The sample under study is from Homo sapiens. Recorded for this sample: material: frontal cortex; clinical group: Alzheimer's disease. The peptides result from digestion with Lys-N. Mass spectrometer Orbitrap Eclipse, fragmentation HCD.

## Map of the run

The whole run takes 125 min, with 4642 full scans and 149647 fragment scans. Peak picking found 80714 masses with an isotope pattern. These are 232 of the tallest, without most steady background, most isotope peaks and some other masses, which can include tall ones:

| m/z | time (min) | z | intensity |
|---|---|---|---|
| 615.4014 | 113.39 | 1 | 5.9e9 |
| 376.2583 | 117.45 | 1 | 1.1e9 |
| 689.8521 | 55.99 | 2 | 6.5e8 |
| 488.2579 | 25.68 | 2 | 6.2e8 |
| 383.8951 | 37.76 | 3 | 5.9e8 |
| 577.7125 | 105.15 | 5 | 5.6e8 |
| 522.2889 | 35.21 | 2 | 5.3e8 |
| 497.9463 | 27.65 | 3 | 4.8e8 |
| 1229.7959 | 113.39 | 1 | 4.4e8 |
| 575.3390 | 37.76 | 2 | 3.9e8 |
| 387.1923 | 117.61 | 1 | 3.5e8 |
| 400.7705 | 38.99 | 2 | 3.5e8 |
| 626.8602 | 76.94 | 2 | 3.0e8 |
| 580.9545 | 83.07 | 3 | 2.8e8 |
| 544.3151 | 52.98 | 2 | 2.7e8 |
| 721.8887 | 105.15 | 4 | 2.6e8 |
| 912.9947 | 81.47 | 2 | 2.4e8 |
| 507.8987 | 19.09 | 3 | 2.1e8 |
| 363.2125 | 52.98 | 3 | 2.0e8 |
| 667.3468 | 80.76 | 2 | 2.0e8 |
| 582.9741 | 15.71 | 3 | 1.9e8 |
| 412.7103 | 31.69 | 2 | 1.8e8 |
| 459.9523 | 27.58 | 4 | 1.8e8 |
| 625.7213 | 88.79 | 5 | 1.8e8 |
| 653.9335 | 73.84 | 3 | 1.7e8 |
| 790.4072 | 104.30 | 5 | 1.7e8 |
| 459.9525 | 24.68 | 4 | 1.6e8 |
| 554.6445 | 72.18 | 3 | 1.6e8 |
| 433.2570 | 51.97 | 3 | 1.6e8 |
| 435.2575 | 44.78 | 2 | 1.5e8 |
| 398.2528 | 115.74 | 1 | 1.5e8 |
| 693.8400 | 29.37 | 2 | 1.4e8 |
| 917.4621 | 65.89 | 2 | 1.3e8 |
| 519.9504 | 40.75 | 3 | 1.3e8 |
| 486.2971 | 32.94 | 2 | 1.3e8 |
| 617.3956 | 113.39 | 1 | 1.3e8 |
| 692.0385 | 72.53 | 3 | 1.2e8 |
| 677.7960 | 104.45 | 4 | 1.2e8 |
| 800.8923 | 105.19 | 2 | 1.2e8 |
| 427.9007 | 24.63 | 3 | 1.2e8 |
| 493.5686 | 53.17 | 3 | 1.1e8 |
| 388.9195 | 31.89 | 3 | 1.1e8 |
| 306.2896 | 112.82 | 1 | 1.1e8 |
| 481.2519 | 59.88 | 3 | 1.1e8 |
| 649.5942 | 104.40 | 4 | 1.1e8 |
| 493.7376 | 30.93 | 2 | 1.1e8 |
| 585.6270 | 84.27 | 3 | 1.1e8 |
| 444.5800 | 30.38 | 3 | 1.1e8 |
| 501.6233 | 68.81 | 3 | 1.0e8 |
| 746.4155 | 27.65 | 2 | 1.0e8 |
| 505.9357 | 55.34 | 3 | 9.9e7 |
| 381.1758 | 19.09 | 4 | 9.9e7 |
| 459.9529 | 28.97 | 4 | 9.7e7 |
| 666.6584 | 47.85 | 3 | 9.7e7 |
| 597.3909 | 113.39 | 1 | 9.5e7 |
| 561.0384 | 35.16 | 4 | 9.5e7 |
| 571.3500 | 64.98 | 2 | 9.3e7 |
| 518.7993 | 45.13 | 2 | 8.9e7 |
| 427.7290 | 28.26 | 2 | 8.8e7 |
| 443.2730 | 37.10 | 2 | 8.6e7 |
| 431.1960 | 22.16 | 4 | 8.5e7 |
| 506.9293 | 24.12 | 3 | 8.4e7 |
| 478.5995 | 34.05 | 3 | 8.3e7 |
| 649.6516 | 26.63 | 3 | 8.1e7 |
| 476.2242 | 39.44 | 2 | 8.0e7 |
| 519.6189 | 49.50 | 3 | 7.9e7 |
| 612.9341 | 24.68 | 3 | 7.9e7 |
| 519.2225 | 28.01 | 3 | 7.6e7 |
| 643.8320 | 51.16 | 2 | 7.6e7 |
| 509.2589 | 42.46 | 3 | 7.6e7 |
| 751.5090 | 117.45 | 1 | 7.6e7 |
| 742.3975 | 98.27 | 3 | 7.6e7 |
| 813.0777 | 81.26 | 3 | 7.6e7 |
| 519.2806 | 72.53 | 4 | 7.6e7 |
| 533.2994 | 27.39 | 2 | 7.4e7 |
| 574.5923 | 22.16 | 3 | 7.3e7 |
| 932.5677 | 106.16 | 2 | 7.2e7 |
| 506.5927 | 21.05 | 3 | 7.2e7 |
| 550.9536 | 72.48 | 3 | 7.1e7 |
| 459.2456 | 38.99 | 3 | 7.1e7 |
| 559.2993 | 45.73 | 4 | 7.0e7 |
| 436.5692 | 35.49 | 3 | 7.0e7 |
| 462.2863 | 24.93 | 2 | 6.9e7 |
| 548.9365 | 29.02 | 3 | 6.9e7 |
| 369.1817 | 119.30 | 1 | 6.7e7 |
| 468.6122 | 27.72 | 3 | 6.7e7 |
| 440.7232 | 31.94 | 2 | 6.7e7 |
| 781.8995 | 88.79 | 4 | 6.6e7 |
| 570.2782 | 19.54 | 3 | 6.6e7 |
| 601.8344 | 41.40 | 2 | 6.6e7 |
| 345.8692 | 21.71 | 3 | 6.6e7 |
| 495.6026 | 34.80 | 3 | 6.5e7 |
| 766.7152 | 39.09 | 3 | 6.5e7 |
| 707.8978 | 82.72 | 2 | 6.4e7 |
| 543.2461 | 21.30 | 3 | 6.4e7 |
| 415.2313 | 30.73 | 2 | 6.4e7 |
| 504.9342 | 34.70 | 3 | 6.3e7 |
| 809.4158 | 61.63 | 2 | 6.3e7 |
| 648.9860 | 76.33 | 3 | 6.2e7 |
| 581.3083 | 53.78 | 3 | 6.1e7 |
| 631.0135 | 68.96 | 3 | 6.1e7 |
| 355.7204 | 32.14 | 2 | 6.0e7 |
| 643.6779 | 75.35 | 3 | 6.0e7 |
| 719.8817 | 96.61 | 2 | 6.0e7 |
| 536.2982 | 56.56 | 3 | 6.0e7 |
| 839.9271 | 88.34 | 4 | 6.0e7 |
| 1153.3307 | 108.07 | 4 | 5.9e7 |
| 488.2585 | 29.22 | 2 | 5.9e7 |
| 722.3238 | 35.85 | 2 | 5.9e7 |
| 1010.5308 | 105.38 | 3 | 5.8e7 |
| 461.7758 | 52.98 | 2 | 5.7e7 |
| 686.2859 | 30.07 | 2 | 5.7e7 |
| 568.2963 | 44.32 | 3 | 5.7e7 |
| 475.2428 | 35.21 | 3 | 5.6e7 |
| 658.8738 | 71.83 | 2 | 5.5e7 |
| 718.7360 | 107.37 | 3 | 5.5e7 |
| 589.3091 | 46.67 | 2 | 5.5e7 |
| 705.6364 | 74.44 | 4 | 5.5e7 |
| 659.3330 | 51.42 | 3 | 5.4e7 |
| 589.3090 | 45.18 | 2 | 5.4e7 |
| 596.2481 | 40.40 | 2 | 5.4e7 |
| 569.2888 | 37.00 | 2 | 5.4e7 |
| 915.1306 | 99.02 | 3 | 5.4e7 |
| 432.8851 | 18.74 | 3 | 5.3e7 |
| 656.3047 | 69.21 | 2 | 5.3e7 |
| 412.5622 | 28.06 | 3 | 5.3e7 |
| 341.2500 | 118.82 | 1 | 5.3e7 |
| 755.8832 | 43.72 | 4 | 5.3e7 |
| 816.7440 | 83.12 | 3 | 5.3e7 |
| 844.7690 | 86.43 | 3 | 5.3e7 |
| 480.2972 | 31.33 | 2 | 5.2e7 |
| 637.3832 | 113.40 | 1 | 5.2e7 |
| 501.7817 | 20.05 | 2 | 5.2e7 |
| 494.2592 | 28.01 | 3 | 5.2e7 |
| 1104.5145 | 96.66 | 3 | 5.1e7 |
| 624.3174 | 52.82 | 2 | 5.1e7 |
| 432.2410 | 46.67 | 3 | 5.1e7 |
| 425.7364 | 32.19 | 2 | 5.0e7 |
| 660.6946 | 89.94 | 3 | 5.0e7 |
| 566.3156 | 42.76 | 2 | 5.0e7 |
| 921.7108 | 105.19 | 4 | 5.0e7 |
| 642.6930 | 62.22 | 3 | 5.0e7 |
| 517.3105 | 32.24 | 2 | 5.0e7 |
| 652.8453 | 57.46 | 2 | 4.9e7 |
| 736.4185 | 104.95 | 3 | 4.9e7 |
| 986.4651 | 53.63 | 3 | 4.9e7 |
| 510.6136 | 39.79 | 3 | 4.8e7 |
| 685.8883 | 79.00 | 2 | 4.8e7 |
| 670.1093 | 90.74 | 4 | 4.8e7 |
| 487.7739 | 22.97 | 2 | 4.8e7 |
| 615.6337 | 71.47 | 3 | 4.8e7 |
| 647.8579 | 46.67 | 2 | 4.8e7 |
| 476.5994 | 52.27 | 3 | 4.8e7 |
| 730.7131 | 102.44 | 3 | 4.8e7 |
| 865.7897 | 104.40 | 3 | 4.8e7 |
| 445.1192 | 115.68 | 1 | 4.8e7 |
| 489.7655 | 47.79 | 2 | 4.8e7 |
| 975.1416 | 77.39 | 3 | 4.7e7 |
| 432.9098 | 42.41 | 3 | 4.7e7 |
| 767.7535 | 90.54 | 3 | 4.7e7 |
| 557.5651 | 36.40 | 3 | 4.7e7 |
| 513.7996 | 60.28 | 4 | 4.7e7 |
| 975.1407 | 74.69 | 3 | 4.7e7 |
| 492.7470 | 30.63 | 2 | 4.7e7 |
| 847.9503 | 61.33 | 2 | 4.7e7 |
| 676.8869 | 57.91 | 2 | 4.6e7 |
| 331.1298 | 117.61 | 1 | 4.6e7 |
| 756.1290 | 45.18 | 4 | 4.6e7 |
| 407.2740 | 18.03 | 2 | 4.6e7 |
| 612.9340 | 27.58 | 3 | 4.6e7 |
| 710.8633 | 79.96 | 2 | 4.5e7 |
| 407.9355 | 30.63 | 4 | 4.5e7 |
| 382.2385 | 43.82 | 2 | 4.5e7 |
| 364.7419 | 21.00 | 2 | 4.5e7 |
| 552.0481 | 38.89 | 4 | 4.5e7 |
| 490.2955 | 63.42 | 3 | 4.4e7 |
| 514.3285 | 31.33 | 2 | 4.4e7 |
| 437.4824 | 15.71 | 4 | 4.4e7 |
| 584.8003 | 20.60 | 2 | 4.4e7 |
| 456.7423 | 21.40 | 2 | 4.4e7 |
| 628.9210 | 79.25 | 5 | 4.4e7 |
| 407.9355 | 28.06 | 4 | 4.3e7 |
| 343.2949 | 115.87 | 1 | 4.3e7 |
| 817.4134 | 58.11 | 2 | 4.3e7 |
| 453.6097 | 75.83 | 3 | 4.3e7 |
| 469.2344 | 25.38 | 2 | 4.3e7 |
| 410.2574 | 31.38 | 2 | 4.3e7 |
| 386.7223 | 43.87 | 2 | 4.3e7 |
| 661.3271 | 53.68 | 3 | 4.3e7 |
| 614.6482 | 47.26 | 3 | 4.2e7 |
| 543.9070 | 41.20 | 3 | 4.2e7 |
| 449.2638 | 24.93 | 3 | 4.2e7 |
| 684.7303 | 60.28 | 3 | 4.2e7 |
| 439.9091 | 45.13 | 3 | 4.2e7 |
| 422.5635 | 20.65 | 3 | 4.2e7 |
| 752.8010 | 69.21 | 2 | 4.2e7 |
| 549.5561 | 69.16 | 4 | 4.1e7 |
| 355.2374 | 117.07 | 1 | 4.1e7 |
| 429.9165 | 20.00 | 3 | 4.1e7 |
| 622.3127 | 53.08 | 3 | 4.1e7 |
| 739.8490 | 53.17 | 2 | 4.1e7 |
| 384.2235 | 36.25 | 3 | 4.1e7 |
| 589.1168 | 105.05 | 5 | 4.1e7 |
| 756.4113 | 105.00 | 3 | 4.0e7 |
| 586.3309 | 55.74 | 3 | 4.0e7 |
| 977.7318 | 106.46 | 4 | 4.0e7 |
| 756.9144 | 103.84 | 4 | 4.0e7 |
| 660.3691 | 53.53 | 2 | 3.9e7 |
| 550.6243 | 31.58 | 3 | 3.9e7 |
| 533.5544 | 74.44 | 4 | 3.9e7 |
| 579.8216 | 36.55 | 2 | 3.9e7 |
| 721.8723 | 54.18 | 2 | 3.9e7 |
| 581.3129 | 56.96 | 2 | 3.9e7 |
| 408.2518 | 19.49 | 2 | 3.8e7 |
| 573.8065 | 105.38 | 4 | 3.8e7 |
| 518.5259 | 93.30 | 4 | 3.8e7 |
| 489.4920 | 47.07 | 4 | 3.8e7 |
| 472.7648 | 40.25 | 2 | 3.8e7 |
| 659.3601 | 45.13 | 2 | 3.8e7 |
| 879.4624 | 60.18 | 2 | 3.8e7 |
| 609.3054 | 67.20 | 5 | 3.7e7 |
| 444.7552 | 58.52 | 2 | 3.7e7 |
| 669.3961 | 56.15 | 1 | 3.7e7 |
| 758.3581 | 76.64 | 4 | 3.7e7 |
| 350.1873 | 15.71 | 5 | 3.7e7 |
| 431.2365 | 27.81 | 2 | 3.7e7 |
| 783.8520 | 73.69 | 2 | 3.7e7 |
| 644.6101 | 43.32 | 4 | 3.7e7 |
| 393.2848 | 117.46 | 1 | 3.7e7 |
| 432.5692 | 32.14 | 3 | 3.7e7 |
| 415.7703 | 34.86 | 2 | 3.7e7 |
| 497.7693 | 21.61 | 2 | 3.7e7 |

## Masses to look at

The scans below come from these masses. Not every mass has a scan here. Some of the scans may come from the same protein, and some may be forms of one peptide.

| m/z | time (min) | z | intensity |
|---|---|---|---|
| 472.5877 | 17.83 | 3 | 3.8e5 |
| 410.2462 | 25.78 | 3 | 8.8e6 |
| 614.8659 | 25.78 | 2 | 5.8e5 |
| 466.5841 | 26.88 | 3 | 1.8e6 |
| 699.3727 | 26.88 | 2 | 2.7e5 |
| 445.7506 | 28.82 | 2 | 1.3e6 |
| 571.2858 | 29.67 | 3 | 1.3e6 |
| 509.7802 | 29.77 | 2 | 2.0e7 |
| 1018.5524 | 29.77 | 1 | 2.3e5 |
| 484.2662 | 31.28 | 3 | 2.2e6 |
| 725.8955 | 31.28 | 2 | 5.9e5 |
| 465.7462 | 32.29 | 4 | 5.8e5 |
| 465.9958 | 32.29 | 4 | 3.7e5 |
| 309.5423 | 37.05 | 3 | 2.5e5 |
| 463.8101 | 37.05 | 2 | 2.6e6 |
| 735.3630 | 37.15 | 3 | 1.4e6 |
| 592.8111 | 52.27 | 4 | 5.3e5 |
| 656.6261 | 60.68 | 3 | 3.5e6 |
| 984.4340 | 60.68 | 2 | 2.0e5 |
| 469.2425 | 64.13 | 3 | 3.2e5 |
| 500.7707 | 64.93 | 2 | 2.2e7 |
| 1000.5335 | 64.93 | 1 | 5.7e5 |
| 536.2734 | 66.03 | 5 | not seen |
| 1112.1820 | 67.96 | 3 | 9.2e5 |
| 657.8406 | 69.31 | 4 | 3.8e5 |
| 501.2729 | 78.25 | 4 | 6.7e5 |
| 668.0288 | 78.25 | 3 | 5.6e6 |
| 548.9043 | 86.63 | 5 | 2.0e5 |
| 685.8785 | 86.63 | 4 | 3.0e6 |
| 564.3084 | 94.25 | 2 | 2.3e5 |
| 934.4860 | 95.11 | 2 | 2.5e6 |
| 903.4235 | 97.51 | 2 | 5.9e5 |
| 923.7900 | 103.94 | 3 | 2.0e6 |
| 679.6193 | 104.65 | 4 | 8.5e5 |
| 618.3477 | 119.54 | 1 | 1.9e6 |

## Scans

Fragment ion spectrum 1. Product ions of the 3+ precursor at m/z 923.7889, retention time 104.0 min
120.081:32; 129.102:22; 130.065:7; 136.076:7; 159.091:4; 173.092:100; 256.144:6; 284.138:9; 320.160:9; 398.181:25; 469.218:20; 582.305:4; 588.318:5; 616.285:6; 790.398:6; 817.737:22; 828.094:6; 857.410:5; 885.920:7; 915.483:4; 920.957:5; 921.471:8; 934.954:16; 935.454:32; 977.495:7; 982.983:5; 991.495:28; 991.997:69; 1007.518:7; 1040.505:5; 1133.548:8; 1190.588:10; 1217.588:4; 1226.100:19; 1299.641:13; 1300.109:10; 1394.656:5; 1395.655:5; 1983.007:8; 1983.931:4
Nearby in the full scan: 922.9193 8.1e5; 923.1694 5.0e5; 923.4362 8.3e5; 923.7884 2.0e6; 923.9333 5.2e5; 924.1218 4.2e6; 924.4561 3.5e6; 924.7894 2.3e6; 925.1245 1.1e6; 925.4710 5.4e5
Best candidate: KTSASIGSLC(cam)ADARMYGVLPWNAFPG 60%; anything else 40%
From: Myelin proteolipid protein (PLP1, P60201), if the peptide is right
Peak assignments:
173.092  y(2)
320.160  y(3)
934.954  b(18)^2+
991.495  b(19)^2+
1040.505  y(10)-NH3
982.983  b(19)-NH3^2+
398.181  int PWN
469.218  int PWNA
616.285  int PWNAF
120.081  imm F
136.076  imm Y
159.091  imm W
935.454  b(18)^2+ isotope

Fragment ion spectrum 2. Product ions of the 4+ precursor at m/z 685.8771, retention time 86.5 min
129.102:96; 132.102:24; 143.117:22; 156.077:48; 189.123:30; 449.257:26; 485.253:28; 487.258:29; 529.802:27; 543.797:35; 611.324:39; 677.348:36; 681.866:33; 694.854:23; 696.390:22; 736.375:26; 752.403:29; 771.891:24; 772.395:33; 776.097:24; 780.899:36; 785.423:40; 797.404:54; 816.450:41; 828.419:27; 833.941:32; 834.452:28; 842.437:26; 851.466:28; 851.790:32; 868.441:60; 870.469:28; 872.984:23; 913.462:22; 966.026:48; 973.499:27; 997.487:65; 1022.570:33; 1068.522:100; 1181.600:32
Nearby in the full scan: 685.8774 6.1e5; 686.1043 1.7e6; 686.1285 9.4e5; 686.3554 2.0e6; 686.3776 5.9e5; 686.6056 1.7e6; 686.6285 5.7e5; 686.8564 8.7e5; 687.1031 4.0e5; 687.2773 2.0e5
Best candidate: KGPDWILGEIKTSGLRGRGGAGFPTGL 90%
From: NADH dehydrogenase [ubiquinone] flavoprotein 1, mitochondrial (NDUFV1, P49821)
Peak assignments:
132.102  y(1)
189.123  y(2)
752.403  y(16)^2+
816.450  y(17)^2+
872.984  y(18)^2+
966.026  y(20)^2+
1022.570  y(21)^2+
785.423  b(23)^3+
851.466  b(25)^3+
870.469  b(26)^3+
Probable co-eluting peptide: KVQRAVC(cam)MLSNTTAIAEAWARLDH (4+, m/z 686.10): y(1) 156.077, y(5) 611.324, y(6) 797.404, y(7) 868.441, b(8) 973.499, y(8) 997.487, y(9) 1068.522, y(10) 1181.600

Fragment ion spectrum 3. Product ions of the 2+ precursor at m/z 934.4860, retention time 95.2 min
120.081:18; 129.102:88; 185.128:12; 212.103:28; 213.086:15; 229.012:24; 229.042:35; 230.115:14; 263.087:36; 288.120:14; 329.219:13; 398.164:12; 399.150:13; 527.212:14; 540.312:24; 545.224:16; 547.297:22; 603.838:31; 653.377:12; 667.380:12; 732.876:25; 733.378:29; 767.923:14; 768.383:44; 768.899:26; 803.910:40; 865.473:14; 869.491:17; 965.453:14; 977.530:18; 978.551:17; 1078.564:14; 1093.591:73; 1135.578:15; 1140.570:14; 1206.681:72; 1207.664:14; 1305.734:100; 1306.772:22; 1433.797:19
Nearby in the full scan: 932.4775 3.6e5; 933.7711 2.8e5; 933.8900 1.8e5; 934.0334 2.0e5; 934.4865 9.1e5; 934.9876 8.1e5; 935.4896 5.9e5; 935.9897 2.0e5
Best candidate: KVTPNPDLLDLVQTADE 99%
From: Synaptopodin (SYNPO, Q8N3V7)
Peak assignments:
263.087  y(2)
329.219  b(3)
540.312  b(5)
865.473  b(8)
978.551  b(9)
1093.591  b(10)
547.297  b(10)^2+
1206.681  b(11)
603.838  b(11)^2+
1305.734  b(12)
653.377  b(12)^2+
1433.797  b(13)
767.923  b(14)^2+
545.224  y(5)-H2O
212.103  int PN
213.086  int PD
230.115  int QT
288.120  int TAD

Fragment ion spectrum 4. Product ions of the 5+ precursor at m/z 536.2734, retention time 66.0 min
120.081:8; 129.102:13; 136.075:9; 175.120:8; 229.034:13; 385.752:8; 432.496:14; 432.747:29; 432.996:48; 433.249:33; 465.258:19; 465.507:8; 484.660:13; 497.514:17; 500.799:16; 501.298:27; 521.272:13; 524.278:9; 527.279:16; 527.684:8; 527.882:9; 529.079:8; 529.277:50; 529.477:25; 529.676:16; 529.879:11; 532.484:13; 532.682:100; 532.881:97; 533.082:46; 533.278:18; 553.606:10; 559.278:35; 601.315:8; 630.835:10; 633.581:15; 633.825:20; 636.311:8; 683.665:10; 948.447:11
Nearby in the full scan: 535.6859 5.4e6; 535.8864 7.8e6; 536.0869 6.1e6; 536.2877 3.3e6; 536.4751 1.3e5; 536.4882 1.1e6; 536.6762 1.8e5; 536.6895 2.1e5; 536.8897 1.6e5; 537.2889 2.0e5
Best candidate: none found

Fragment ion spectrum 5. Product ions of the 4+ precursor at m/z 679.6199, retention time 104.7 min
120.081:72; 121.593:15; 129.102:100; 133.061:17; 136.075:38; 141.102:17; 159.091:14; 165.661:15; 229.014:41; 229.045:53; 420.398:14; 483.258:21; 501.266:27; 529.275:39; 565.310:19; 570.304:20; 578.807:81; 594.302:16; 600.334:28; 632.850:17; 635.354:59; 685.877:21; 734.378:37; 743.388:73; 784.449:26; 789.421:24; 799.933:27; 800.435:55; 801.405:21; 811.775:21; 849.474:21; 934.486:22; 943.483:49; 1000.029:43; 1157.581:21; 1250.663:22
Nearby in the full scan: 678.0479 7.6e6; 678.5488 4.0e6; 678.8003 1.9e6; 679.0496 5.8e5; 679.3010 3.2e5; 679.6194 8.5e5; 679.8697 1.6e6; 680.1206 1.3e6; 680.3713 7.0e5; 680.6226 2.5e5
Best candidate: KKTAHSFEQVLTDITDAIKLDSGVV 90%
From: Serine/threonine-protein kinase DCLK1 (DCLK1, O15075)
Peak assignments:
129.102  b(2)^2+
800.435  b(7)
529.275  b(9)^2+
578.807  b(10)^2+
635.354  b(11)^2+
685.877  b(12)^2+
743.388  b(13)^2+
799.933  b(14)^2+
943.483  b(17)^2+
1000.029  b(18)^2+
570.304  b(10)-NH3^2+
734.378  b(13)-H2O^2+
934.486  b(17)-H2O^2+
120.081  imm F

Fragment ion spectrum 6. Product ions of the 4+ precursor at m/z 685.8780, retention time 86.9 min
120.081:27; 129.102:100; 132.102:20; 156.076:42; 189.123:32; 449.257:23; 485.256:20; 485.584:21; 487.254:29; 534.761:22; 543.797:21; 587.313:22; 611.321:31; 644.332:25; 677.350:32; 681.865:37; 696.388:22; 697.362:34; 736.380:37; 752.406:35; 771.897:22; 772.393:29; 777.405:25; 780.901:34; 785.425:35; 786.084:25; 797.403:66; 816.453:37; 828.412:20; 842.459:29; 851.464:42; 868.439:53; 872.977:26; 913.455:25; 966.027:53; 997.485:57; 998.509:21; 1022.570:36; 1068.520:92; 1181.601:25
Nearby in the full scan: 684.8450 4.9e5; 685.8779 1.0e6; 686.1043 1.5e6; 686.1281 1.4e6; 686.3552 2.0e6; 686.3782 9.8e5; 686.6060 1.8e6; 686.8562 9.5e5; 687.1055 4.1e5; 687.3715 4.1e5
The same precursor as scan 2 and at about the same time. The peaks in common include that scan's b(23)^3+, b(25)^3+, y(1), y(2), y(16)^2+, y(17)^2+, y(20)^2+ and y(21)^2+.
Best candidate: KGPDWILGEIKTSGLRGRGGAGFPTGL 90%
From: NADH dehydrogenase [ubiquinone] flavoprotein 1, mitochondrial (NDUFV1, P49821)
Peak assignments:
132.102  y(1)
189.123  y(2)
752.406  y(16)^2+
816.453  y(17)^2+
966.027  y(20)^2+
1022.570  y(21)^2+
697.362  b(6)
785.425  b(23)^3+
851.464  b(25)^3+
644.332  y(7)-H2O
120.081  imm F
Probable co-eluting peptide: KVQRAVC(cam)MLSNTTAIAEAWARLDH (4+, m/z 686.10): y(1) 156.076, y(5) 611.321, y(6) 797.403, y(7) 868.439, y(8) 997.485, y(9) 1068.520, y(10) 1181.601

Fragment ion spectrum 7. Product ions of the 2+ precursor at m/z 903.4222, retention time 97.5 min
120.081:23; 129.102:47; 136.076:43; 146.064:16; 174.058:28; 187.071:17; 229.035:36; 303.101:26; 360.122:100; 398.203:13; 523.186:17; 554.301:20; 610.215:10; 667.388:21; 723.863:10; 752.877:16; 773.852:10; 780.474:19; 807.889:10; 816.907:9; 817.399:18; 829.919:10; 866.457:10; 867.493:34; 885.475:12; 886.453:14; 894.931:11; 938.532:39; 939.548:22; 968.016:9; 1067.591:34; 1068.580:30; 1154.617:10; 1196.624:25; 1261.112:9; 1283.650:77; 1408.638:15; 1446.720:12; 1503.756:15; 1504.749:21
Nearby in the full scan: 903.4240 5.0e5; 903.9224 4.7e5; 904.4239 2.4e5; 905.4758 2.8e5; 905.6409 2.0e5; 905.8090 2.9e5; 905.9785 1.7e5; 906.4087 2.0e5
Best candidate: (ac)-MEGYSEEASLLRHLE 99%
From: Synaptopodin (SYNPO, Q8N3V7)
Peak assignments:
398.203  y(3)
554.301  y(4)
667.388  y(5)
780.474  y(6)
867.493  y(7)
938.532  y(8)
1067.591  y(9)
1196.624  y(10)
1283.650  y(11)
1446.720  y(12)
723.863  y(12)^2+
1503.756  y(13)
816.907  y(14)^2+
174.058  b(1)
303.101  b(2)
360.122  b(3)
523.186  b(4)
610.215  b(5)
1408.638  b(12)
807.889  y(14)-H2O^2+
146.064  a(1)
187.071  int EG
136.076  imm Y
1504.749  y(13) isotope

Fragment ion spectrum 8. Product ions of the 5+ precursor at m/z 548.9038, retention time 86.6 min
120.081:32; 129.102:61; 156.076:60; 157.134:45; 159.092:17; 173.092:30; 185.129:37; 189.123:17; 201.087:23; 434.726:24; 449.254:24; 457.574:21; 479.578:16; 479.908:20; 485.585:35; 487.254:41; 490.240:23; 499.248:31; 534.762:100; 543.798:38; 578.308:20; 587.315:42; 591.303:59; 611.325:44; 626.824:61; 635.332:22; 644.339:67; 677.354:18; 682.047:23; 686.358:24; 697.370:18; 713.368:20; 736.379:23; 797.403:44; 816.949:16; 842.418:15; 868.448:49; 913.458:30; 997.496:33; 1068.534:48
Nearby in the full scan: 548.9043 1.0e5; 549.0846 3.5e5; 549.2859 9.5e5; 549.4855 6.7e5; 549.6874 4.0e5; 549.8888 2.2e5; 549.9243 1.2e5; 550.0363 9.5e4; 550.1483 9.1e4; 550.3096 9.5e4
Best candidate: KGPDWILGEIKTSGLRGRGGAGFPTGL 60%; anything else 40%
From: NADH dehydrogenase [ubiquinone] flavoprotein 1, mitochondrial (NDUFV1, P49821), if the peptide is right
Peak assignments:
189.123  y(2)
591.303  y(6)
682.047  y(21)^3+
697.370  b(6)
644.339  y(7)-H2O
490.240  b(9)-NH3^2+
120.081  imm F
159.092  imm W

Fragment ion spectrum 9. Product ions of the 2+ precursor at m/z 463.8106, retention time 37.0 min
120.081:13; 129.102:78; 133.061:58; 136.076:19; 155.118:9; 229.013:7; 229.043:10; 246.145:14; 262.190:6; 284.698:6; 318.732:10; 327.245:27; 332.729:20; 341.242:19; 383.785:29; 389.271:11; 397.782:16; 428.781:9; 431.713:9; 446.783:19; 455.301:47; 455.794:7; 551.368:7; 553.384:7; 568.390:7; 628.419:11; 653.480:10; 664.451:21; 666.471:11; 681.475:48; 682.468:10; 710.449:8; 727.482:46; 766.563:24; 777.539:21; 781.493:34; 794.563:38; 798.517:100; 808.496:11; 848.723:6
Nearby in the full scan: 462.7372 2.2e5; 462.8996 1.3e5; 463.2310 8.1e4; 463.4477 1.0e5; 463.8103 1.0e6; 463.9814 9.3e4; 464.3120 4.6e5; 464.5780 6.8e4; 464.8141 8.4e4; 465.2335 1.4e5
Best candidate: KAVRILLN 99%
From: Serine/threonine-protein kinase DCLK1 (DCLK1, O15075) (or a close relative)
Peak assignments:
133.061  y(1)
246.145  y(2)
628.419  y(5)
727.482  y(6)
798.517  y(7)
455.301  b(4)
568.390  b(5)
284.698  b(5)^2+
681.475  b(6)
341.242  b(6)^2+
794.563  b(7)
397.782  b(7)^2+
710.449  y(6)-NH3
781.493  y(7)-NH3
551.368  b(5)-NH3
664.451  b(6)-NH3
332.729  b(6)-NH3^2+
777.539  b(7)-NH3
389.271  b(7)-NH3^2+
653.480  a(6)
766.563  a(7)

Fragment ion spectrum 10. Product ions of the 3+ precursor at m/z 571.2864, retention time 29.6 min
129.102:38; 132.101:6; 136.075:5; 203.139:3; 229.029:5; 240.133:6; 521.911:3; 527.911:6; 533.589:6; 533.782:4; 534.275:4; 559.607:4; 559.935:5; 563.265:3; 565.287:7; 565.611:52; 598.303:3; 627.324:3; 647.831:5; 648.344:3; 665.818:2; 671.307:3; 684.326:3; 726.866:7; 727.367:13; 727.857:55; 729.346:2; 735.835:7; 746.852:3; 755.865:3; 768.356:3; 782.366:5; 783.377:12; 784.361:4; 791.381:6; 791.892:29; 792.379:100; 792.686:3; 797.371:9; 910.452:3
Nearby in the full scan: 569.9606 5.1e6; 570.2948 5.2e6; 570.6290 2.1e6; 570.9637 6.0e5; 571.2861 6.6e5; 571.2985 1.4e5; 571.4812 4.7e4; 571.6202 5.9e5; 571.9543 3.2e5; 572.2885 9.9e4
Best candidate: KEC(cam)VERSTAREYAL 99%
From: Serine/threonine-protein kinase DCLK1 (DCLK1, O15075)
Peak assignments:
132.101  y(1)
203.139  y(2)
910.452  y(8)
533.782  y(9)^2+
598.303  y(10)^2+
647.831  y(11)^2+
727.857  y(12)^2+
792.379  y(13)^2+
783.377  y(13)-H2O^2+
240.133  b(2)-H2O
784.361  b(6)-H2O
746.852  b(12)-NH3^2+
782.366  b(13)-NH3^2+
565.287  prec-H2O^3+
565.611  prec-NH3^3+
136.075  imm Y

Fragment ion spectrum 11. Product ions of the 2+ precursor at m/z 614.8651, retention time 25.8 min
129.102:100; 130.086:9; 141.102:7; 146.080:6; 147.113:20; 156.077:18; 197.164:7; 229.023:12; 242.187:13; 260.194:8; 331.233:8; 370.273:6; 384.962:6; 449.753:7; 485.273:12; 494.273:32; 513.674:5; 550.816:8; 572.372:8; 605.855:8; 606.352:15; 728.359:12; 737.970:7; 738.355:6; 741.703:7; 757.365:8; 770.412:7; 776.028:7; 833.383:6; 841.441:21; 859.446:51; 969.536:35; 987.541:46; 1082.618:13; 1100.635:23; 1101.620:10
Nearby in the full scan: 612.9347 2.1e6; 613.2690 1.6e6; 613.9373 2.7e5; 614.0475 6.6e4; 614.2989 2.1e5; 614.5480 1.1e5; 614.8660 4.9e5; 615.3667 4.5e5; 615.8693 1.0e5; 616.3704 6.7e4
Best candidate: KLKGDDLQAIK 99%
From: Heterogeneous nuclear ribonucleoproteins C1/C2 (HNRNPC, P07910) (or a close relative)
Peak assignments:
147.113  y(1)
260.194  y(2)
331.233  y(3)
572.372  y(5)
859.446  y(8)
987.541  y(9)
494.273  y(9)^2+
1100.635  y(10)
550.816  y(10)^2+
242.187  b(2)
449.753  b(8)^2+
969.536  b(9)
485.273  b(9)^2+
1082.618  b(10)
129.102  y(1)-H2O
130.086  y(1)-NH3
841.441  y(8)-H2O
605.855  prec-H2O^2+
606.352  prec-NH3^2+

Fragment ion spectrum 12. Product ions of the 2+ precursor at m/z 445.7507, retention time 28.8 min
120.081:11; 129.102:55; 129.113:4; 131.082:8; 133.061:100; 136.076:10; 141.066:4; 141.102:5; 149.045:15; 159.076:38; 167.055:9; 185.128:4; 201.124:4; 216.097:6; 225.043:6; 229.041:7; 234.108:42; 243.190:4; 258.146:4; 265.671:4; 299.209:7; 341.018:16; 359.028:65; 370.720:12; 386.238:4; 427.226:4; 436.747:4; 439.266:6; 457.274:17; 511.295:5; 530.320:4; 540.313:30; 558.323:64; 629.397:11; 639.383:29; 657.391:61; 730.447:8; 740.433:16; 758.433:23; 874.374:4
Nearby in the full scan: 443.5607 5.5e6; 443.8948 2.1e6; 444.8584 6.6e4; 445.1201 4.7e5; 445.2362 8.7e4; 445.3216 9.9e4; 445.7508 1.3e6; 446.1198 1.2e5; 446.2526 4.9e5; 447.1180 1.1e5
Best candidate: KGLSATVTGG 99%
From: Myelin proteolipid protein (PLP1, P60201)
Peak assignments:
133.061  y(2)
234.108  y(3)
299.209  b(3)
386.238  b(4)
457.274  b(5)
558.323  b(6)
657.391  b(7)
758.433  b(8)
216.097  y(3)-H2O
439.266  b(5)-H2O
540.313  b(6)-H2O
639.383  b(7)-H2O
740.433  b(8)-H2O
370.720  b(8)-H2O^2+
629.397  a(7)
730.447  a(8)
436.747  prec-H2O^2+
131.082  int SA-CO
141.066  int SA-H2O
159.076  int SA
201.124  int LS
258.146  int GLS

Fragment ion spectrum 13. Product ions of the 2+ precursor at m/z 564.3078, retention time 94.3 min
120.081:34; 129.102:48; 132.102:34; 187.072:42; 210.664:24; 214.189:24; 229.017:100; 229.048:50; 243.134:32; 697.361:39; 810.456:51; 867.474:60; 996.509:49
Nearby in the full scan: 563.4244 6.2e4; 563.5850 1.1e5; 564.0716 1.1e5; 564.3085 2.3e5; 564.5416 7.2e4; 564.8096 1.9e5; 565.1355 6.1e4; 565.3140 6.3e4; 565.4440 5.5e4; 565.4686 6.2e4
Best candidate: KGPDWILGEI 90%
From: NADH dehydrogenase [ubiquinone] flavoprotein 1, mitochondrial (NDUFV1, P49821)
Peak assignments:
132.102  y(1)
697.361  b(6)
810.456  b(7)
867.474  b(8)
996.509  b(9)
243.134  y(2)-H2O
187.072  int GE

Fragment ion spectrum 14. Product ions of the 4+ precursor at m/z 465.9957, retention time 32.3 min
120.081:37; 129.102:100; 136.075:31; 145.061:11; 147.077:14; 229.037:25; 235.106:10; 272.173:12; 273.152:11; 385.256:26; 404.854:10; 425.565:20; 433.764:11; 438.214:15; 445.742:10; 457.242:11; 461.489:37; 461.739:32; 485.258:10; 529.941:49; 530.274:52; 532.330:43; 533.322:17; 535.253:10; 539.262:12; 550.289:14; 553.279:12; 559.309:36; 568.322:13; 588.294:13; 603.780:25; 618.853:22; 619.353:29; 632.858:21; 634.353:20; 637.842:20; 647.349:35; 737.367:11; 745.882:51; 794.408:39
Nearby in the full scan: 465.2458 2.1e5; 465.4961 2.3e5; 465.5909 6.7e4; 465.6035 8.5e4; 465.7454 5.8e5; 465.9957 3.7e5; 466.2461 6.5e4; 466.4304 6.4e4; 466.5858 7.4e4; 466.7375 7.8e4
Best candidate: KGSPSEVREN(deam)KDFIRP with an M+1 precursor 90%
From: Serine/threonine-protein kinase DCLK1 (DCLK1, O15075)
Peak assignments:
272.173  y(2)
385.256  y(3)
532.330  y(4)
647.349  y(5)
445.742  y(7)^2+
637.842  y(10)^2+
425.565  y(10)^3+
745.882  y(12)^2+
794.408  y(13)^2+
529.941  y(13)^3+
273.152  b(3)
457.242  b(5)
530.274  b(14)^3+
737.367  y(12)-NH3^2+
461.489  prec-NH3^4+
145.061  int GS
120.081  imm F
461.739  prec-NH3^4+ isotope

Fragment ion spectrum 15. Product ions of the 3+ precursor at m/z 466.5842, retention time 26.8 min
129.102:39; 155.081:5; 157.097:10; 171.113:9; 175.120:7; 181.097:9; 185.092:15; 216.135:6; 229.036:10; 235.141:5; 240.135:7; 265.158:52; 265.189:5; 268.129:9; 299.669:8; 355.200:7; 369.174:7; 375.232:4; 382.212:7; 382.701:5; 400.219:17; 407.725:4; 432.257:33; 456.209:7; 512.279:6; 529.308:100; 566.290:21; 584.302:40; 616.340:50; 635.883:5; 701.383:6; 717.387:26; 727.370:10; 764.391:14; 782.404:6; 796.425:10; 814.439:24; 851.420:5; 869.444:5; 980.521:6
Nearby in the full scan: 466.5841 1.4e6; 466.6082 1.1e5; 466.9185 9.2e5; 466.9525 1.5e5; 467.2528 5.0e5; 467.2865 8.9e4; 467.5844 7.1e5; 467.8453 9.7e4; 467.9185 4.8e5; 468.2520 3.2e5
Best candidate: KSPSPSPTSPGSLR 99%
From: Serine/threonine-protein kinase DCLK1 (DCLK1, O15075)
Peak assignments:
175.120  y(1)
375.232  y(3)
432.257  y(4)
529.308  y(5)
265.158  y(5)^2+
616.340  y(6)
717.387  y(7)
814.439  y(8)
407.725  y(8)^2+
216.135  b(2)
157.097  b(3)^2+
400.219  b(4)
584.302  b(6)
782.404  b(8)
869.444  b(9)
512.279  y(5)-NH3
299.669  y(6)-H2O^2+
796.425  y(8)-H2O
980.521  y(10)-H2O
382.212  b(4)-H2O
240.135  b(5)-H2O^2+
566.290  b(6)-H2O
764.391  b(8)-H2O
382.701  b(8)-H2O^2+
851.420  b(9)-H2O
155.081  int PG
185.092  int SP
355.200  int PGSL
369.174  int SPSP

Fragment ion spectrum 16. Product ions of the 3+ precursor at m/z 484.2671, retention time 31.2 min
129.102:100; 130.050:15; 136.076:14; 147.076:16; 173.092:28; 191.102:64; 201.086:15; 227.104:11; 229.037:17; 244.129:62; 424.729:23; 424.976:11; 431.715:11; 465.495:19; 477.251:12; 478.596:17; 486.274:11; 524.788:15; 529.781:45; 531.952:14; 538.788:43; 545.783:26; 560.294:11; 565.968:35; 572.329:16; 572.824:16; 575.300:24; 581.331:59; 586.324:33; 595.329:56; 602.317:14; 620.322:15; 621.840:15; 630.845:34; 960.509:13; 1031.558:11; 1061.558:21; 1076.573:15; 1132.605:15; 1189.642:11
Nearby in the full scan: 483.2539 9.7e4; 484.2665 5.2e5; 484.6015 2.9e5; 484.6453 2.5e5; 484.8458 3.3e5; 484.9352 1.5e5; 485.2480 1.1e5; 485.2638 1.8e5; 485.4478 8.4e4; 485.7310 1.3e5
Best candidate: KTTSASRAVSSLATA 60%; anything else 40%
From: Serine/threonine-protein kinase DCLK1 (DCLK1, O15075), if the peptide is right
Peak assignments:
191.102  y(2)
1076.573  b(11)
538.788  b(11)^2+
1189.642  b(12)
595.329  b(12)^2+
630.845  b(13)^2+
173.092  y(2)-H2O
244.129  y(3)-H2O
602.317  y(13)-H2O^2+
486.274  b(10)-H2O^2+
529.781  b(11)-H2O^2+
586.324  b(12)-H2O^2+
621.840  b(13)-H2O^2+
478.596  prec-NH3^3+

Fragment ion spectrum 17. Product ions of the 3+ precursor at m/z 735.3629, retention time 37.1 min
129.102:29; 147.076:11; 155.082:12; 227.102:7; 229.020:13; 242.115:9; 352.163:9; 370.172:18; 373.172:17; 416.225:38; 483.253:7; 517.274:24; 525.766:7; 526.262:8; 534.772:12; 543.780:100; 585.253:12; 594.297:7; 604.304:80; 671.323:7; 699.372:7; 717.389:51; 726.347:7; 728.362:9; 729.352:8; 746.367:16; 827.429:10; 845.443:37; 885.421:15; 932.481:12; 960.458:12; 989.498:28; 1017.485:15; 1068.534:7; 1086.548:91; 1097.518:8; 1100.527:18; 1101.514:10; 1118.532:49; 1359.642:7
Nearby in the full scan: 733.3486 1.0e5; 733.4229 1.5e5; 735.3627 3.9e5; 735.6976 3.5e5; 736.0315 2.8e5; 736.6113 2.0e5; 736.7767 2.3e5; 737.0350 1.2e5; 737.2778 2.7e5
Best candidate: KSPASTSSVN(deam)GTPGSQLSTPRSG 95%
From: Serine/threonine-protein kinase DCLK1 (DCLK1, O15075)
Peak assignments:
416.225  y(4)
517.274  y(5)
604.304  y(6)
717.389  y(7)
932.481  y(9)
989.498  y(10)
1086.548  y(11)
543.780  y(11)^2+
594.297  y(12)^2+
746.367  b(8)
845.443  b(9)
960.458  b(10)
1017.485  b(11)
1118.532  b(12)
1359.642  b(15)
699.372  y(7)-H2O
1068.534  y(11)-H2O
534.772  y(11)-H2O^2+
728.362  b(8)-H2O
827.429  b(9)-H2O
1100.527  b(12)-H2O
1101.514  b(12)-NH3
671.323  b(15)-H2O^2+
729.352  prec-H2O^3+
155.082  int PG
242.115  int PGS
370.172  int PGSQ
373.172  int VN(deam)GT
483.253  int PGSQL

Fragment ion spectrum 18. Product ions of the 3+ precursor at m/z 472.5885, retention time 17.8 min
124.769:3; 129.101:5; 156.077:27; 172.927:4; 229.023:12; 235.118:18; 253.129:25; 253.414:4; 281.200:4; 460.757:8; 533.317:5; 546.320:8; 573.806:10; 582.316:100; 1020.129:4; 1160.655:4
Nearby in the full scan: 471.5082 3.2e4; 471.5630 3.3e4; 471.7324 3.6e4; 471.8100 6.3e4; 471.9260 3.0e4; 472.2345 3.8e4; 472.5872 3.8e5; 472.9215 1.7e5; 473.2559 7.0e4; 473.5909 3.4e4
Best candidate: KDREILRHDPH 60%; anything else 40%
From: NADH dehydrogenase [ubiquinone] flavoprotein 1, mitochondrial (NDUFV1, P49821), if the peptide is right
Peak assignments:
156.077  y(1)
253.129  y(2)
582.316  b(9)^2+
235.118  y(2)-H2O
573.806  b(9)-NH3^2+

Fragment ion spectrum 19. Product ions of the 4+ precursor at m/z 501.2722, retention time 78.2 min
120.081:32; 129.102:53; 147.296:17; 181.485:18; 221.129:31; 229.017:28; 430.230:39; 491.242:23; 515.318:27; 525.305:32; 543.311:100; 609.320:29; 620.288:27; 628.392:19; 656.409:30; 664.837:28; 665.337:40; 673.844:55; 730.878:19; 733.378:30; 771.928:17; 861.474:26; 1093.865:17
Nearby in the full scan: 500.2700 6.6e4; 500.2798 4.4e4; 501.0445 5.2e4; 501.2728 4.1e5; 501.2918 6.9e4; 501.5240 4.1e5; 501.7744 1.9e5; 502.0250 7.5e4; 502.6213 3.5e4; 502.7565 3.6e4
Best candidate: KVDSLLENLEKIEKEQS 99%
From: Heterogeneous nuclear ribonucleoproteins C1/C2 (HNRNPC, P07910) (or a close relative)
Peak assignments:
491.242  y(4)
620.288  y(5)
733.378  y(6)
861.474  y(7)
609.320  y(10)^2+
673.844  y(11)^2+
430.230  b(4)
543.311  b(5)
656.409  b(6)
664.837  y(11)-H2O^2+
665.337  y(11)-NH3^2+
525.305  b(5)-H2O
515.318  a(5)

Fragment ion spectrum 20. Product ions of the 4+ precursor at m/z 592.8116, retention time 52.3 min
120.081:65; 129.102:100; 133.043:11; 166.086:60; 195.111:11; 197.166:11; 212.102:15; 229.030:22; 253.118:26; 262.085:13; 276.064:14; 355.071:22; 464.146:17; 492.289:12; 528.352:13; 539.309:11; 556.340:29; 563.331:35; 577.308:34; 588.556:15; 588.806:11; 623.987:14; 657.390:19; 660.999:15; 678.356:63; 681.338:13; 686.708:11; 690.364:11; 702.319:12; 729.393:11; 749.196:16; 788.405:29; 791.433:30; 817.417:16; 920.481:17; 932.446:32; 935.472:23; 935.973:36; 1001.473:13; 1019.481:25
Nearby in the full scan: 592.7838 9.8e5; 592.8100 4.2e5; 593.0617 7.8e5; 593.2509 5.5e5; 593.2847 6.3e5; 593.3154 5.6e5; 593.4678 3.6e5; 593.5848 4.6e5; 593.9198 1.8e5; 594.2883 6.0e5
Best candidate: KELQPGSHIQSDKEIDAFVRA 90%
From: Choline dehydrogenase, mitochondrial (CHDH, Q8NE62)
Peak assignments:
492.289  y(4)
563.331  y(5)
678.356  y(6)
791.433  y(7)
920.481  y(8)
935.472  y(17)^2+
623.987  y(17)^3+
681.338  y(12)-NH3^2+
588.556  prec-NH3^4+
120.081  imm F
588.806  prec-NH3^4+ isotope
935.973  y(17)^2+ isotope
Probable co-eluting peptide: KISNITC(cam)DSF (2+, m/z 592.78): y(1) 166.086, y(2) 253.118, b(6) 657.390, b(7) 817.417, b(8) 932.446, b(9) 1019.481

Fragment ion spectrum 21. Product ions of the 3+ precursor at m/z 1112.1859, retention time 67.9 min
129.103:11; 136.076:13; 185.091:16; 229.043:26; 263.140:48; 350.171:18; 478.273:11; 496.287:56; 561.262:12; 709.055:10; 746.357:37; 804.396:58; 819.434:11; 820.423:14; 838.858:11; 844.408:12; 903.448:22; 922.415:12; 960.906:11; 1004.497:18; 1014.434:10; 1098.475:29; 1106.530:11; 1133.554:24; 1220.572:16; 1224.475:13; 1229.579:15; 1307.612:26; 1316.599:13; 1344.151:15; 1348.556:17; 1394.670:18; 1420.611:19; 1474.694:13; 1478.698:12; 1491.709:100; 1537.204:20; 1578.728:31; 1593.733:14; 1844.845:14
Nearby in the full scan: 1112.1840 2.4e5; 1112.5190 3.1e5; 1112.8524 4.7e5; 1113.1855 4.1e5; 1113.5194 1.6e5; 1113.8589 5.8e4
Best candidate: KAQPAPPELNSESEDYSPSSSETVRSPNSPF 99%
From: Serine/threonine-protein kinase DCLK1 (DCLK1, O15075)
Peak assignments:
263.140  y(2)
350.171  y(3)
561.262  y(5)
804.396  y(7)
1004.497  y(9)
1133.554  y(10)
1220.572  y(11)
1307.612  y(12)
1394.670  y(13)
1491.709  y(14)
746.357  y(14)^2+
1578.728  y(15)
496.287  b(5)
819.434  b(8)
1478.698  b(14)
1593.733  b(15)
922.415  b(17)^2+
1474.694  y(14)-NH3
478.273  b(5)-H2O
185.091  int SP
136.076  imm Y

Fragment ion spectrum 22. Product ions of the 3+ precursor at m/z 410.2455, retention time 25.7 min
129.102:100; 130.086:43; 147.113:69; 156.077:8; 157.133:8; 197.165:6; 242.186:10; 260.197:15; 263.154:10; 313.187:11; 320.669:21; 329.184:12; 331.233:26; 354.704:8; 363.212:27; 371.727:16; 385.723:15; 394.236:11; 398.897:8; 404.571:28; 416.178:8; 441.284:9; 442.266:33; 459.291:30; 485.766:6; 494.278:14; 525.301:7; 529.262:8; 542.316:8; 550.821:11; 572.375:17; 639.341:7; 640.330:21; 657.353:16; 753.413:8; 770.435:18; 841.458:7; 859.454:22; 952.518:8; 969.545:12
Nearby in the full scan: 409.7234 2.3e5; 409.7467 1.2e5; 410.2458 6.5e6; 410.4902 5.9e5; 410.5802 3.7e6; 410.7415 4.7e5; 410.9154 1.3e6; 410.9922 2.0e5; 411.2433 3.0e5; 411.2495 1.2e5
The same neutral mass as scan 11, in a different charge state and at about the same time. Recurring here: that scan's b(9), y(1), y(2), y(3), y(5), y(8), y(9)^2+ and y(10)^2+.
Best candidate: KLKGDDLQAIK 99%
From: Heterogeneous nuclear ribonucleoproteins C1/C2 (HNRNPC, P07910) (or a close relative)
Peak assignments:
147.113  y(1)
260.197  y(2)
331.233  y(3)
459.291  y(4)
572.375  y(5)
859.454  y(8)
494.278  y(9)^2+
550.821  y(10)^2+
242.186  b(2)
657.353  b(6)
329.184  b(6)^2+
770.435  b(7)
385.723  b(7)^2+
969.545  b(9)
129.102  y(1)-H2O
130.086  y(1)-NH3
441.284  y(4)-H2O
442.266  y(4)-NH3
485.766  y(9)-NH3^2+
525.301  b(5)-NH3
263.154  b(5)-NH3^2+
639.341  b(6)-H2O
640.330  b(6)-NH3
320.669  b(6)-NH3^2+
753.413  b(7)-NH3
952.518  b(9)-NH3
404.571  prec-NH3^3+
313.187  int LQA
416.178  int KGDD

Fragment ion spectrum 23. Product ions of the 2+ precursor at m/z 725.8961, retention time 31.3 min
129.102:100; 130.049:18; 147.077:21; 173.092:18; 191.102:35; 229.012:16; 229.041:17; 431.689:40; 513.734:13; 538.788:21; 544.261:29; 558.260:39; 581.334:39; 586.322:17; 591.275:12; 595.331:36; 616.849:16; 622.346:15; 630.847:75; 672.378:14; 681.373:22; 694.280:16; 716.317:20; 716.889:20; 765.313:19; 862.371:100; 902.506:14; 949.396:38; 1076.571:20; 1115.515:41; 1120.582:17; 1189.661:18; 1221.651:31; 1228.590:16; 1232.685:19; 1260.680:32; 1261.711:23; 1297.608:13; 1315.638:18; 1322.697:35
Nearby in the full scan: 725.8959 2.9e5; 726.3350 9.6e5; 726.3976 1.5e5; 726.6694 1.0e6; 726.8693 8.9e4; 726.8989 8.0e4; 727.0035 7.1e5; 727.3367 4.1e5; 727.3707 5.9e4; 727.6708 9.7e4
Best candidate: KTTSASRAVSSLATA 99%
From: Serine/threonine-protein kinase DCLK1 (DCLK1, O15075)
Peak assignments:
191.102  y(2)
1120.582  y(12)
1221.651  y(13)
1322.697  y(14)
902.506  b(9)
1076.571  b(11)
538.788  b(11)^2+
1189.661  b(12)
595.331  b(12)^2+
1260.680  b(13)
630.847  b(13)^2+
681.373  b(14)^2+
173.092  y(2)-H2O
586.322  b(12)-H2O^2+
716.889  prec-H2O^2+
Probable co-eluting peptide: KSDPYHATSGALSPAKDC(cam)GSQ (3+, m/z 726.33): y(1) 147.077, b(5) 591.275, y(6) 694.280, y(8) 862.371, b(11) 1115.515, b(12) 1228.590

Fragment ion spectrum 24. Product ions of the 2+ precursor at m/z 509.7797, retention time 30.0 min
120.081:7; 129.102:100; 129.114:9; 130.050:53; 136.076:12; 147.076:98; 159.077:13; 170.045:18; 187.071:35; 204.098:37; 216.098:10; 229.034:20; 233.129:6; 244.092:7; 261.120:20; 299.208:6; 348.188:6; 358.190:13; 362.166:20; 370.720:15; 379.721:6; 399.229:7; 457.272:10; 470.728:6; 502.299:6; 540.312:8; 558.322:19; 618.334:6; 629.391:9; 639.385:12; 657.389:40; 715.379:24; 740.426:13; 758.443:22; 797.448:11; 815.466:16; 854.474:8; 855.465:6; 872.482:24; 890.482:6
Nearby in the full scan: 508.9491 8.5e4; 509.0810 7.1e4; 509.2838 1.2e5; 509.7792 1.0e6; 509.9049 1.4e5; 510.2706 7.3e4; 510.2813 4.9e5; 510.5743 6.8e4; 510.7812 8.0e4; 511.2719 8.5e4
Against scan 12, the neutral mass is about 128.06 Da heavier. Shared peaks include scan 12's b(3), b(5), b(6), b(7) and b(8). Shifted by that mass: scan 12's y(2) to 261.120 (y(3) here), y(3) to 362.166 (y(4) here).
Best candidate: KGLSATVTGGQ 99%
From: Myelin proteolipid protein (PLP1, P60201)
Peak assignments:
147.076  y(1)
204.098  y(2)
261.120  y(3)
362.166  y(4)
299.208  b(3)
457.272  b(5)
558.322  b(6)
657.389  b(7)
758.443  b(8)
379.721  b(8)^2+
815.466  b(9)
872.482  b(10)
130.050  y(1)-NH3
187.071  y(2)-NH3
244.092  y(3)-NH3
540.312  b(6)-H2O
639.385  b(7)-H2O
740.426  b(8)-H2O
370.720  b(8)-H2O^2+
797.448  b(9)-H2O
399.229  b(9)-H2O^2+
854.474  b(10)-H2O
855.465  b(10)-NH3
159.077  int SA
216.098  int TGG

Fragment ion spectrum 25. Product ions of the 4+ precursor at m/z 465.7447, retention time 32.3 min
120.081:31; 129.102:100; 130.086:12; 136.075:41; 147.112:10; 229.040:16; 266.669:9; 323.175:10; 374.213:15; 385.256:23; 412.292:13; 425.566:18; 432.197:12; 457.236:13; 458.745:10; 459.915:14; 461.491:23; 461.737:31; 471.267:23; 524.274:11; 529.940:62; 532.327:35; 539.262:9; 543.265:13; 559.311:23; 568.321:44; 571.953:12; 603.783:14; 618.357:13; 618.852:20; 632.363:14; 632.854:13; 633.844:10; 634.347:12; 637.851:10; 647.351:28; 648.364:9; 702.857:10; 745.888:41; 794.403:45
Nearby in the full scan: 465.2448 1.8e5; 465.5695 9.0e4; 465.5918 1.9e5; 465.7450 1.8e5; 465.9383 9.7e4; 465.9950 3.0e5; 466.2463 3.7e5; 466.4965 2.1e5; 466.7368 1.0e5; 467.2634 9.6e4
Best candidate: KGSPSEVREN(deam)KDFIRP 95%
From: Serine/threonine-protein kinase DCLK1 (DCLK1, O15075)
Peak assignments:
385.256  y(3)
532.327  y(4)
266.669  y(4)^2+
647.351  y(5)
637.851  y(10)^2+
425.566  y(10)^3+
745.888  y(12)^2+
794.403  y(13)^2+
529.940  y(13)^3+
457.236  b(5)
543.265  b(10)^2+
461.491  prec-NH3^4+
120.081  imm F

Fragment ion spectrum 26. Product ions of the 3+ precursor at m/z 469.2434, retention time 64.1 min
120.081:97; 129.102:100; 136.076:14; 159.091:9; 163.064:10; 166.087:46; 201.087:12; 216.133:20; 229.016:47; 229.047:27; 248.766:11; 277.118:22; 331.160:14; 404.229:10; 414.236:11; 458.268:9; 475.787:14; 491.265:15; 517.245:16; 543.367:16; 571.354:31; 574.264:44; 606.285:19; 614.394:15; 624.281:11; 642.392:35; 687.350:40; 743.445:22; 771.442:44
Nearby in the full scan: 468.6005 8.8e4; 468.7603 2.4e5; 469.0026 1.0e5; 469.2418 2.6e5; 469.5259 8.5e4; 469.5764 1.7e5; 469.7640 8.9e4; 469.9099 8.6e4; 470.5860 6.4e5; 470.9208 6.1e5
Best candidate: KAVDC(cam)LLDSKWA 99%
From: Translocation protein SEC62 (SEC62, Q99442)
Peak assignments:
404.229  y(3)
491.265  y(4)
606.285  y(5)
414.236  b(4)
574.264  b(5)
687.350  b(6)
159.091  imm W

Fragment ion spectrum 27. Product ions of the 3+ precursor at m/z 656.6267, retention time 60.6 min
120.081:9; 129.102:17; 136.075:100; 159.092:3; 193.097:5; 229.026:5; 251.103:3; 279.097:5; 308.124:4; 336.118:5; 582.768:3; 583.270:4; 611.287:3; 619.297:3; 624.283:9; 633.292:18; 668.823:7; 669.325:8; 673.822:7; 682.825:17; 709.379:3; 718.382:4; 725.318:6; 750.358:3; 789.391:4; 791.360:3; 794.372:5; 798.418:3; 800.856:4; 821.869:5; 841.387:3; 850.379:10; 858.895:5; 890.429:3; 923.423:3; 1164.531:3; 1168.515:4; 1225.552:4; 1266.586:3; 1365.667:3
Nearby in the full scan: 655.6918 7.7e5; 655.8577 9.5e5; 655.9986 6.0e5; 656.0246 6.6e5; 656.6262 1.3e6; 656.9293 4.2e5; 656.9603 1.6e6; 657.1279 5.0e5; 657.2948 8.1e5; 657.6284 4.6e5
Best candidate: KSC(cam)VPRC(cam)FETVYDGYS 90%
From: Ly-6/neurotoxin-like protein 1 (LYNX1, P0DP58)
Peak assignments:
1164.531  b(9)
582.768  b(9)^2+
633.292  b(10)^2+
682.825  b(11)^2+
821.869  b(13)^2+
850.379  b(14)^2+
251.103  y(2)-H2O
308.124  y(3)-H2O
624.283  b(10)-H2O^2+
673.822  b(11)-H2O^2+
279.097  int YD
336.118  int YDG
120.081  imm F
136.075  imm Y
583.270  b(9)^2+ isotope

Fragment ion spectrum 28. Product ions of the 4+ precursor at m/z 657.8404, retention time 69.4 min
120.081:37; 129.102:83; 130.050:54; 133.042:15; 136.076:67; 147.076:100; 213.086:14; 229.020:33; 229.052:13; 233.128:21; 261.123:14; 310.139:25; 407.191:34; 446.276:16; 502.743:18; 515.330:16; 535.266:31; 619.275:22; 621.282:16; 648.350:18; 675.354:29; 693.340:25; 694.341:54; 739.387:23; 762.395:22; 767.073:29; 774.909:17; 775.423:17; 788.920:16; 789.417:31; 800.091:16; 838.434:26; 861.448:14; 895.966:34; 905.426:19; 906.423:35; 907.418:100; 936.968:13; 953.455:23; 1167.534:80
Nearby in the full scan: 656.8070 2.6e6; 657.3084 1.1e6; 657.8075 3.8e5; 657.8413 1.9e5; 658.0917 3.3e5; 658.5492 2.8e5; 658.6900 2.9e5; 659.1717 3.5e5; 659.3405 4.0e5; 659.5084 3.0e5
Best candidate: KKGEEALFTTRESVVDYC(cam)NRLL 90%
From: Translocation protein SEC62 (SEC62, Q99442)
Peak assignments:
515.330  y(4)
675.354  y(5)
838.434  y(6)
953.455  y(7)
762.395  y(12)^2+
936.968  y(15)^2+
129.102  b(2)^2+
739.387  b(13)^2+
788.920  b(14)^2+
895.966  b(16)^2+
120.081  imm F
133.042  imm C(cam)
136.076  imm Y

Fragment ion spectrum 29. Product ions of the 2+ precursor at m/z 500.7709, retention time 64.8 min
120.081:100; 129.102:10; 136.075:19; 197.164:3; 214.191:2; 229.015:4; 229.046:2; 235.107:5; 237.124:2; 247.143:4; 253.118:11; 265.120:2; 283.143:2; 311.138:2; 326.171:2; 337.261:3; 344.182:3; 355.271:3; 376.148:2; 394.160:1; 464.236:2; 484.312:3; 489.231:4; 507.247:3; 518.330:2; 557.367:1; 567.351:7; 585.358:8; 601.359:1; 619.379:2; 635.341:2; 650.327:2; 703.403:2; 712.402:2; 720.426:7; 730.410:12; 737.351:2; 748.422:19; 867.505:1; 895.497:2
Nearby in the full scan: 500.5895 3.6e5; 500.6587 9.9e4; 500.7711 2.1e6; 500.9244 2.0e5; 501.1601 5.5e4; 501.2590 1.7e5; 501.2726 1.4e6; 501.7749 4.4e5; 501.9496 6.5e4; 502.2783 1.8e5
Best candidate: KLIETYFS 99%
From: Myelin proteolipid protein (PLP1, P60201)
Peak assignments:
253.118  y(2)
355.271  b(3)
484.312  b(4)
585.358  b(5)
748.422  b(6)
895.497  b(7)
235.107  y(2)-H2O
337.261  b(3)-H2O
567.351  b(5)-H2O
730.410  b(6)-H2O
214.191  a(2)
557.367  a(5)
720.426  a(6)
237.124  int TY-CO
265.120  int TY
283.143  int YF-CO
311.138  int YF
326.171  int IET-H2O
344.182  int IET
376.148  int ETY-H2O
394.160  int ETY
507.247  int IETY
120.081  imm F
136.075  imm Y

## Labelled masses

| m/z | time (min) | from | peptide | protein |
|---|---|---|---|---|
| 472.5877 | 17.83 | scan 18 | KDREILRHDPH (uncertain) | NDUFV1, if the peptide is right |
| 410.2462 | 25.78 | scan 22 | KLKGDDLQAIK | HNRNPC (or a close relative) |
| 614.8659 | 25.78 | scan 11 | KLKGDDLQAIK | HNRNPC (or a close relative) |
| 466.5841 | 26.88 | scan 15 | KSPSPSPTSPGSLR | DCLK1 |
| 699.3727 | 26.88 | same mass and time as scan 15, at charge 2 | KSPSPSPTSPGSLR | DCLK1 |
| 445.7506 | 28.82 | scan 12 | KGLSATVTGG | PLP1 |
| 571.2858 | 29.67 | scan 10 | KEC(cam)VERSTAREYAL | DCLK1 |
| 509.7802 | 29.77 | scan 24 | KGLSATVTGGQ | PLP1 |
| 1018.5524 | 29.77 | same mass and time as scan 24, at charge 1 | KGLSATVTGGQ | PLP1 |
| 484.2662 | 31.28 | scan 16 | KTTSASRAVSSLATA (uncertain) | DCLK1, if the peptide is right |
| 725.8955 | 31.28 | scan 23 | KTTSASRAVSSLATA | DCLK1 |
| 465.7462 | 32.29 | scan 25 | KGSPSEVREN(deam)KDFIRP | DCLK1 |
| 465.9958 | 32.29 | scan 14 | KGSPSEVREN(deam)KDFIRP with an M+1 precursor | DCLK1 |
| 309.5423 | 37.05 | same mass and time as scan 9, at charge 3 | KAVRILLN | DCLK1 (or a close relative) |
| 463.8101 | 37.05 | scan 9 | KAVRILLN | DCLK1 (or a close relative) |
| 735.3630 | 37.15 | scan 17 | KSPASTSSVN(deam)GTPGSQLSTPRSG | DCLK1 |
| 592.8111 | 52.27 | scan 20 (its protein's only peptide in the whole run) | KELQPGSHIQSDKEIDAFVRA | CHDH (rests on one peptide) |
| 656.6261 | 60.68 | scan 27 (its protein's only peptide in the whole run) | KSC(cam)VPRC(cam)FETVYDGYS | LYNX1 (rests on one peptide) |
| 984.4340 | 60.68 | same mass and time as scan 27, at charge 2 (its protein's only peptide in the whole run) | KSC(cam)VPRC(cam)FETVYDGYS | LYNX1 (rests on one peptide) |
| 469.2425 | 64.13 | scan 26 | KAVDC(cam)LLDSKWA | SEC62 |
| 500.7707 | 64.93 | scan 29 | KLIETYFS | PLP1 |
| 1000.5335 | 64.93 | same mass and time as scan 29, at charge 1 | KLIETYFS | PLP1 |
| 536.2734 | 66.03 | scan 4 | not assigned | - |
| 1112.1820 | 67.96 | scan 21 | KAQPAPPELNSESEDYSPSSSETVRSPNSPF | DCLK1 |
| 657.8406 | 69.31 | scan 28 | KKGEEALFTTRESVVDYC(cam)NRLL | SEC62 |
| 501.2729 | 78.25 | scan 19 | KVDSLLENLEKIEKEQS | HNRNPC (or a close relative) |
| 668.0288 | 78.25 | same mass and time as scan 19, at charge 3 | KVDSLLENLEKIEKEQS | HNRNPC (or a close relative) |
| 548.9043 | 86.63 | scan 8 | KGPDWILGEIKTSGLRGRGGAGFPTGL (uncertain) | NDUFV1, if the peptide is right |
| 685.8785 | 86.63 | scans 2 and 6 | KGPDWILGEIKTSGLRGRGGAGFPTGL | NDUFV1 |
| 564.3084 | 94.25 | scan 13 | KGPDWILGEI | NDUFV1 |
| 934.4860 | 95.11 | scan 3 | KVTPNPDLLDLVQTADE | SYNPO |
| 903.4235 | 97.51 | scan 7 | (ac)-MEGYSEEASLLRHLE | SYNPO |
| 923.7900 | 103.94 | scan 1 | KTSASIGSLC(cam)ADARMYGVLPWNAFPG (uncertain) | PLP1, if the peptide is right |
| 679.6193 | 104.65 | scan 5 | KKTAHSFEQVLTDITDAIKLDSGVV | DCLK1 |
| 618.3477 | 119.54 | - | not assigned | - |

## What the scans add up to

- Scans 2, 6 and 13: 2 peptides of NADH dehydrogenase [ubiquinone] flavoprotein 1, mitochondrial (NDUFV1, P49821). These scans cover residues 71-97 of its 464 residues. Scans 8 and 18 may belong here too.
- Scans 3 and 7: 2 peptides of Synaptopodin (SYNPO, Q8N3V7). These scans cover residues 245-259 and 632-648 of its 929 residues.
- Scans 5, 9, 10, 14, 15, 17, 21, 23 and 25: 8 peptides of Serine/threonine-protein kinase DCLK1 (DCLK1, O15075). These scans cover residues 155-185, 199-231, 306-342, 405-418 and 710-740 of its 740 residues. 1 of the peptides could also come from a close relative. Scan 16 may belong here too.
- Scans 11, 19 and 22: 2 peptides of Heterogeneous nuclear ribonucleoproteins C1/C2 (HNRNPC, P07910). These scans cover residues 187-197 and 206-222 of its 306 residues. Each could also come from a close relative.
- Scans 12, 24 and 29: 3 peptides of Myelin proteolipid protein (PLP1, P60201). These scans cover residues 45-52 and 111-121 of its 277 residues. Scan 1 may belong here too.
- Scans 26 and 28: 2 peptides of Translocation protein SEC62 (SEC62, Q99442). These scans cover residues 51-62 and 65-86 of its 399 residues.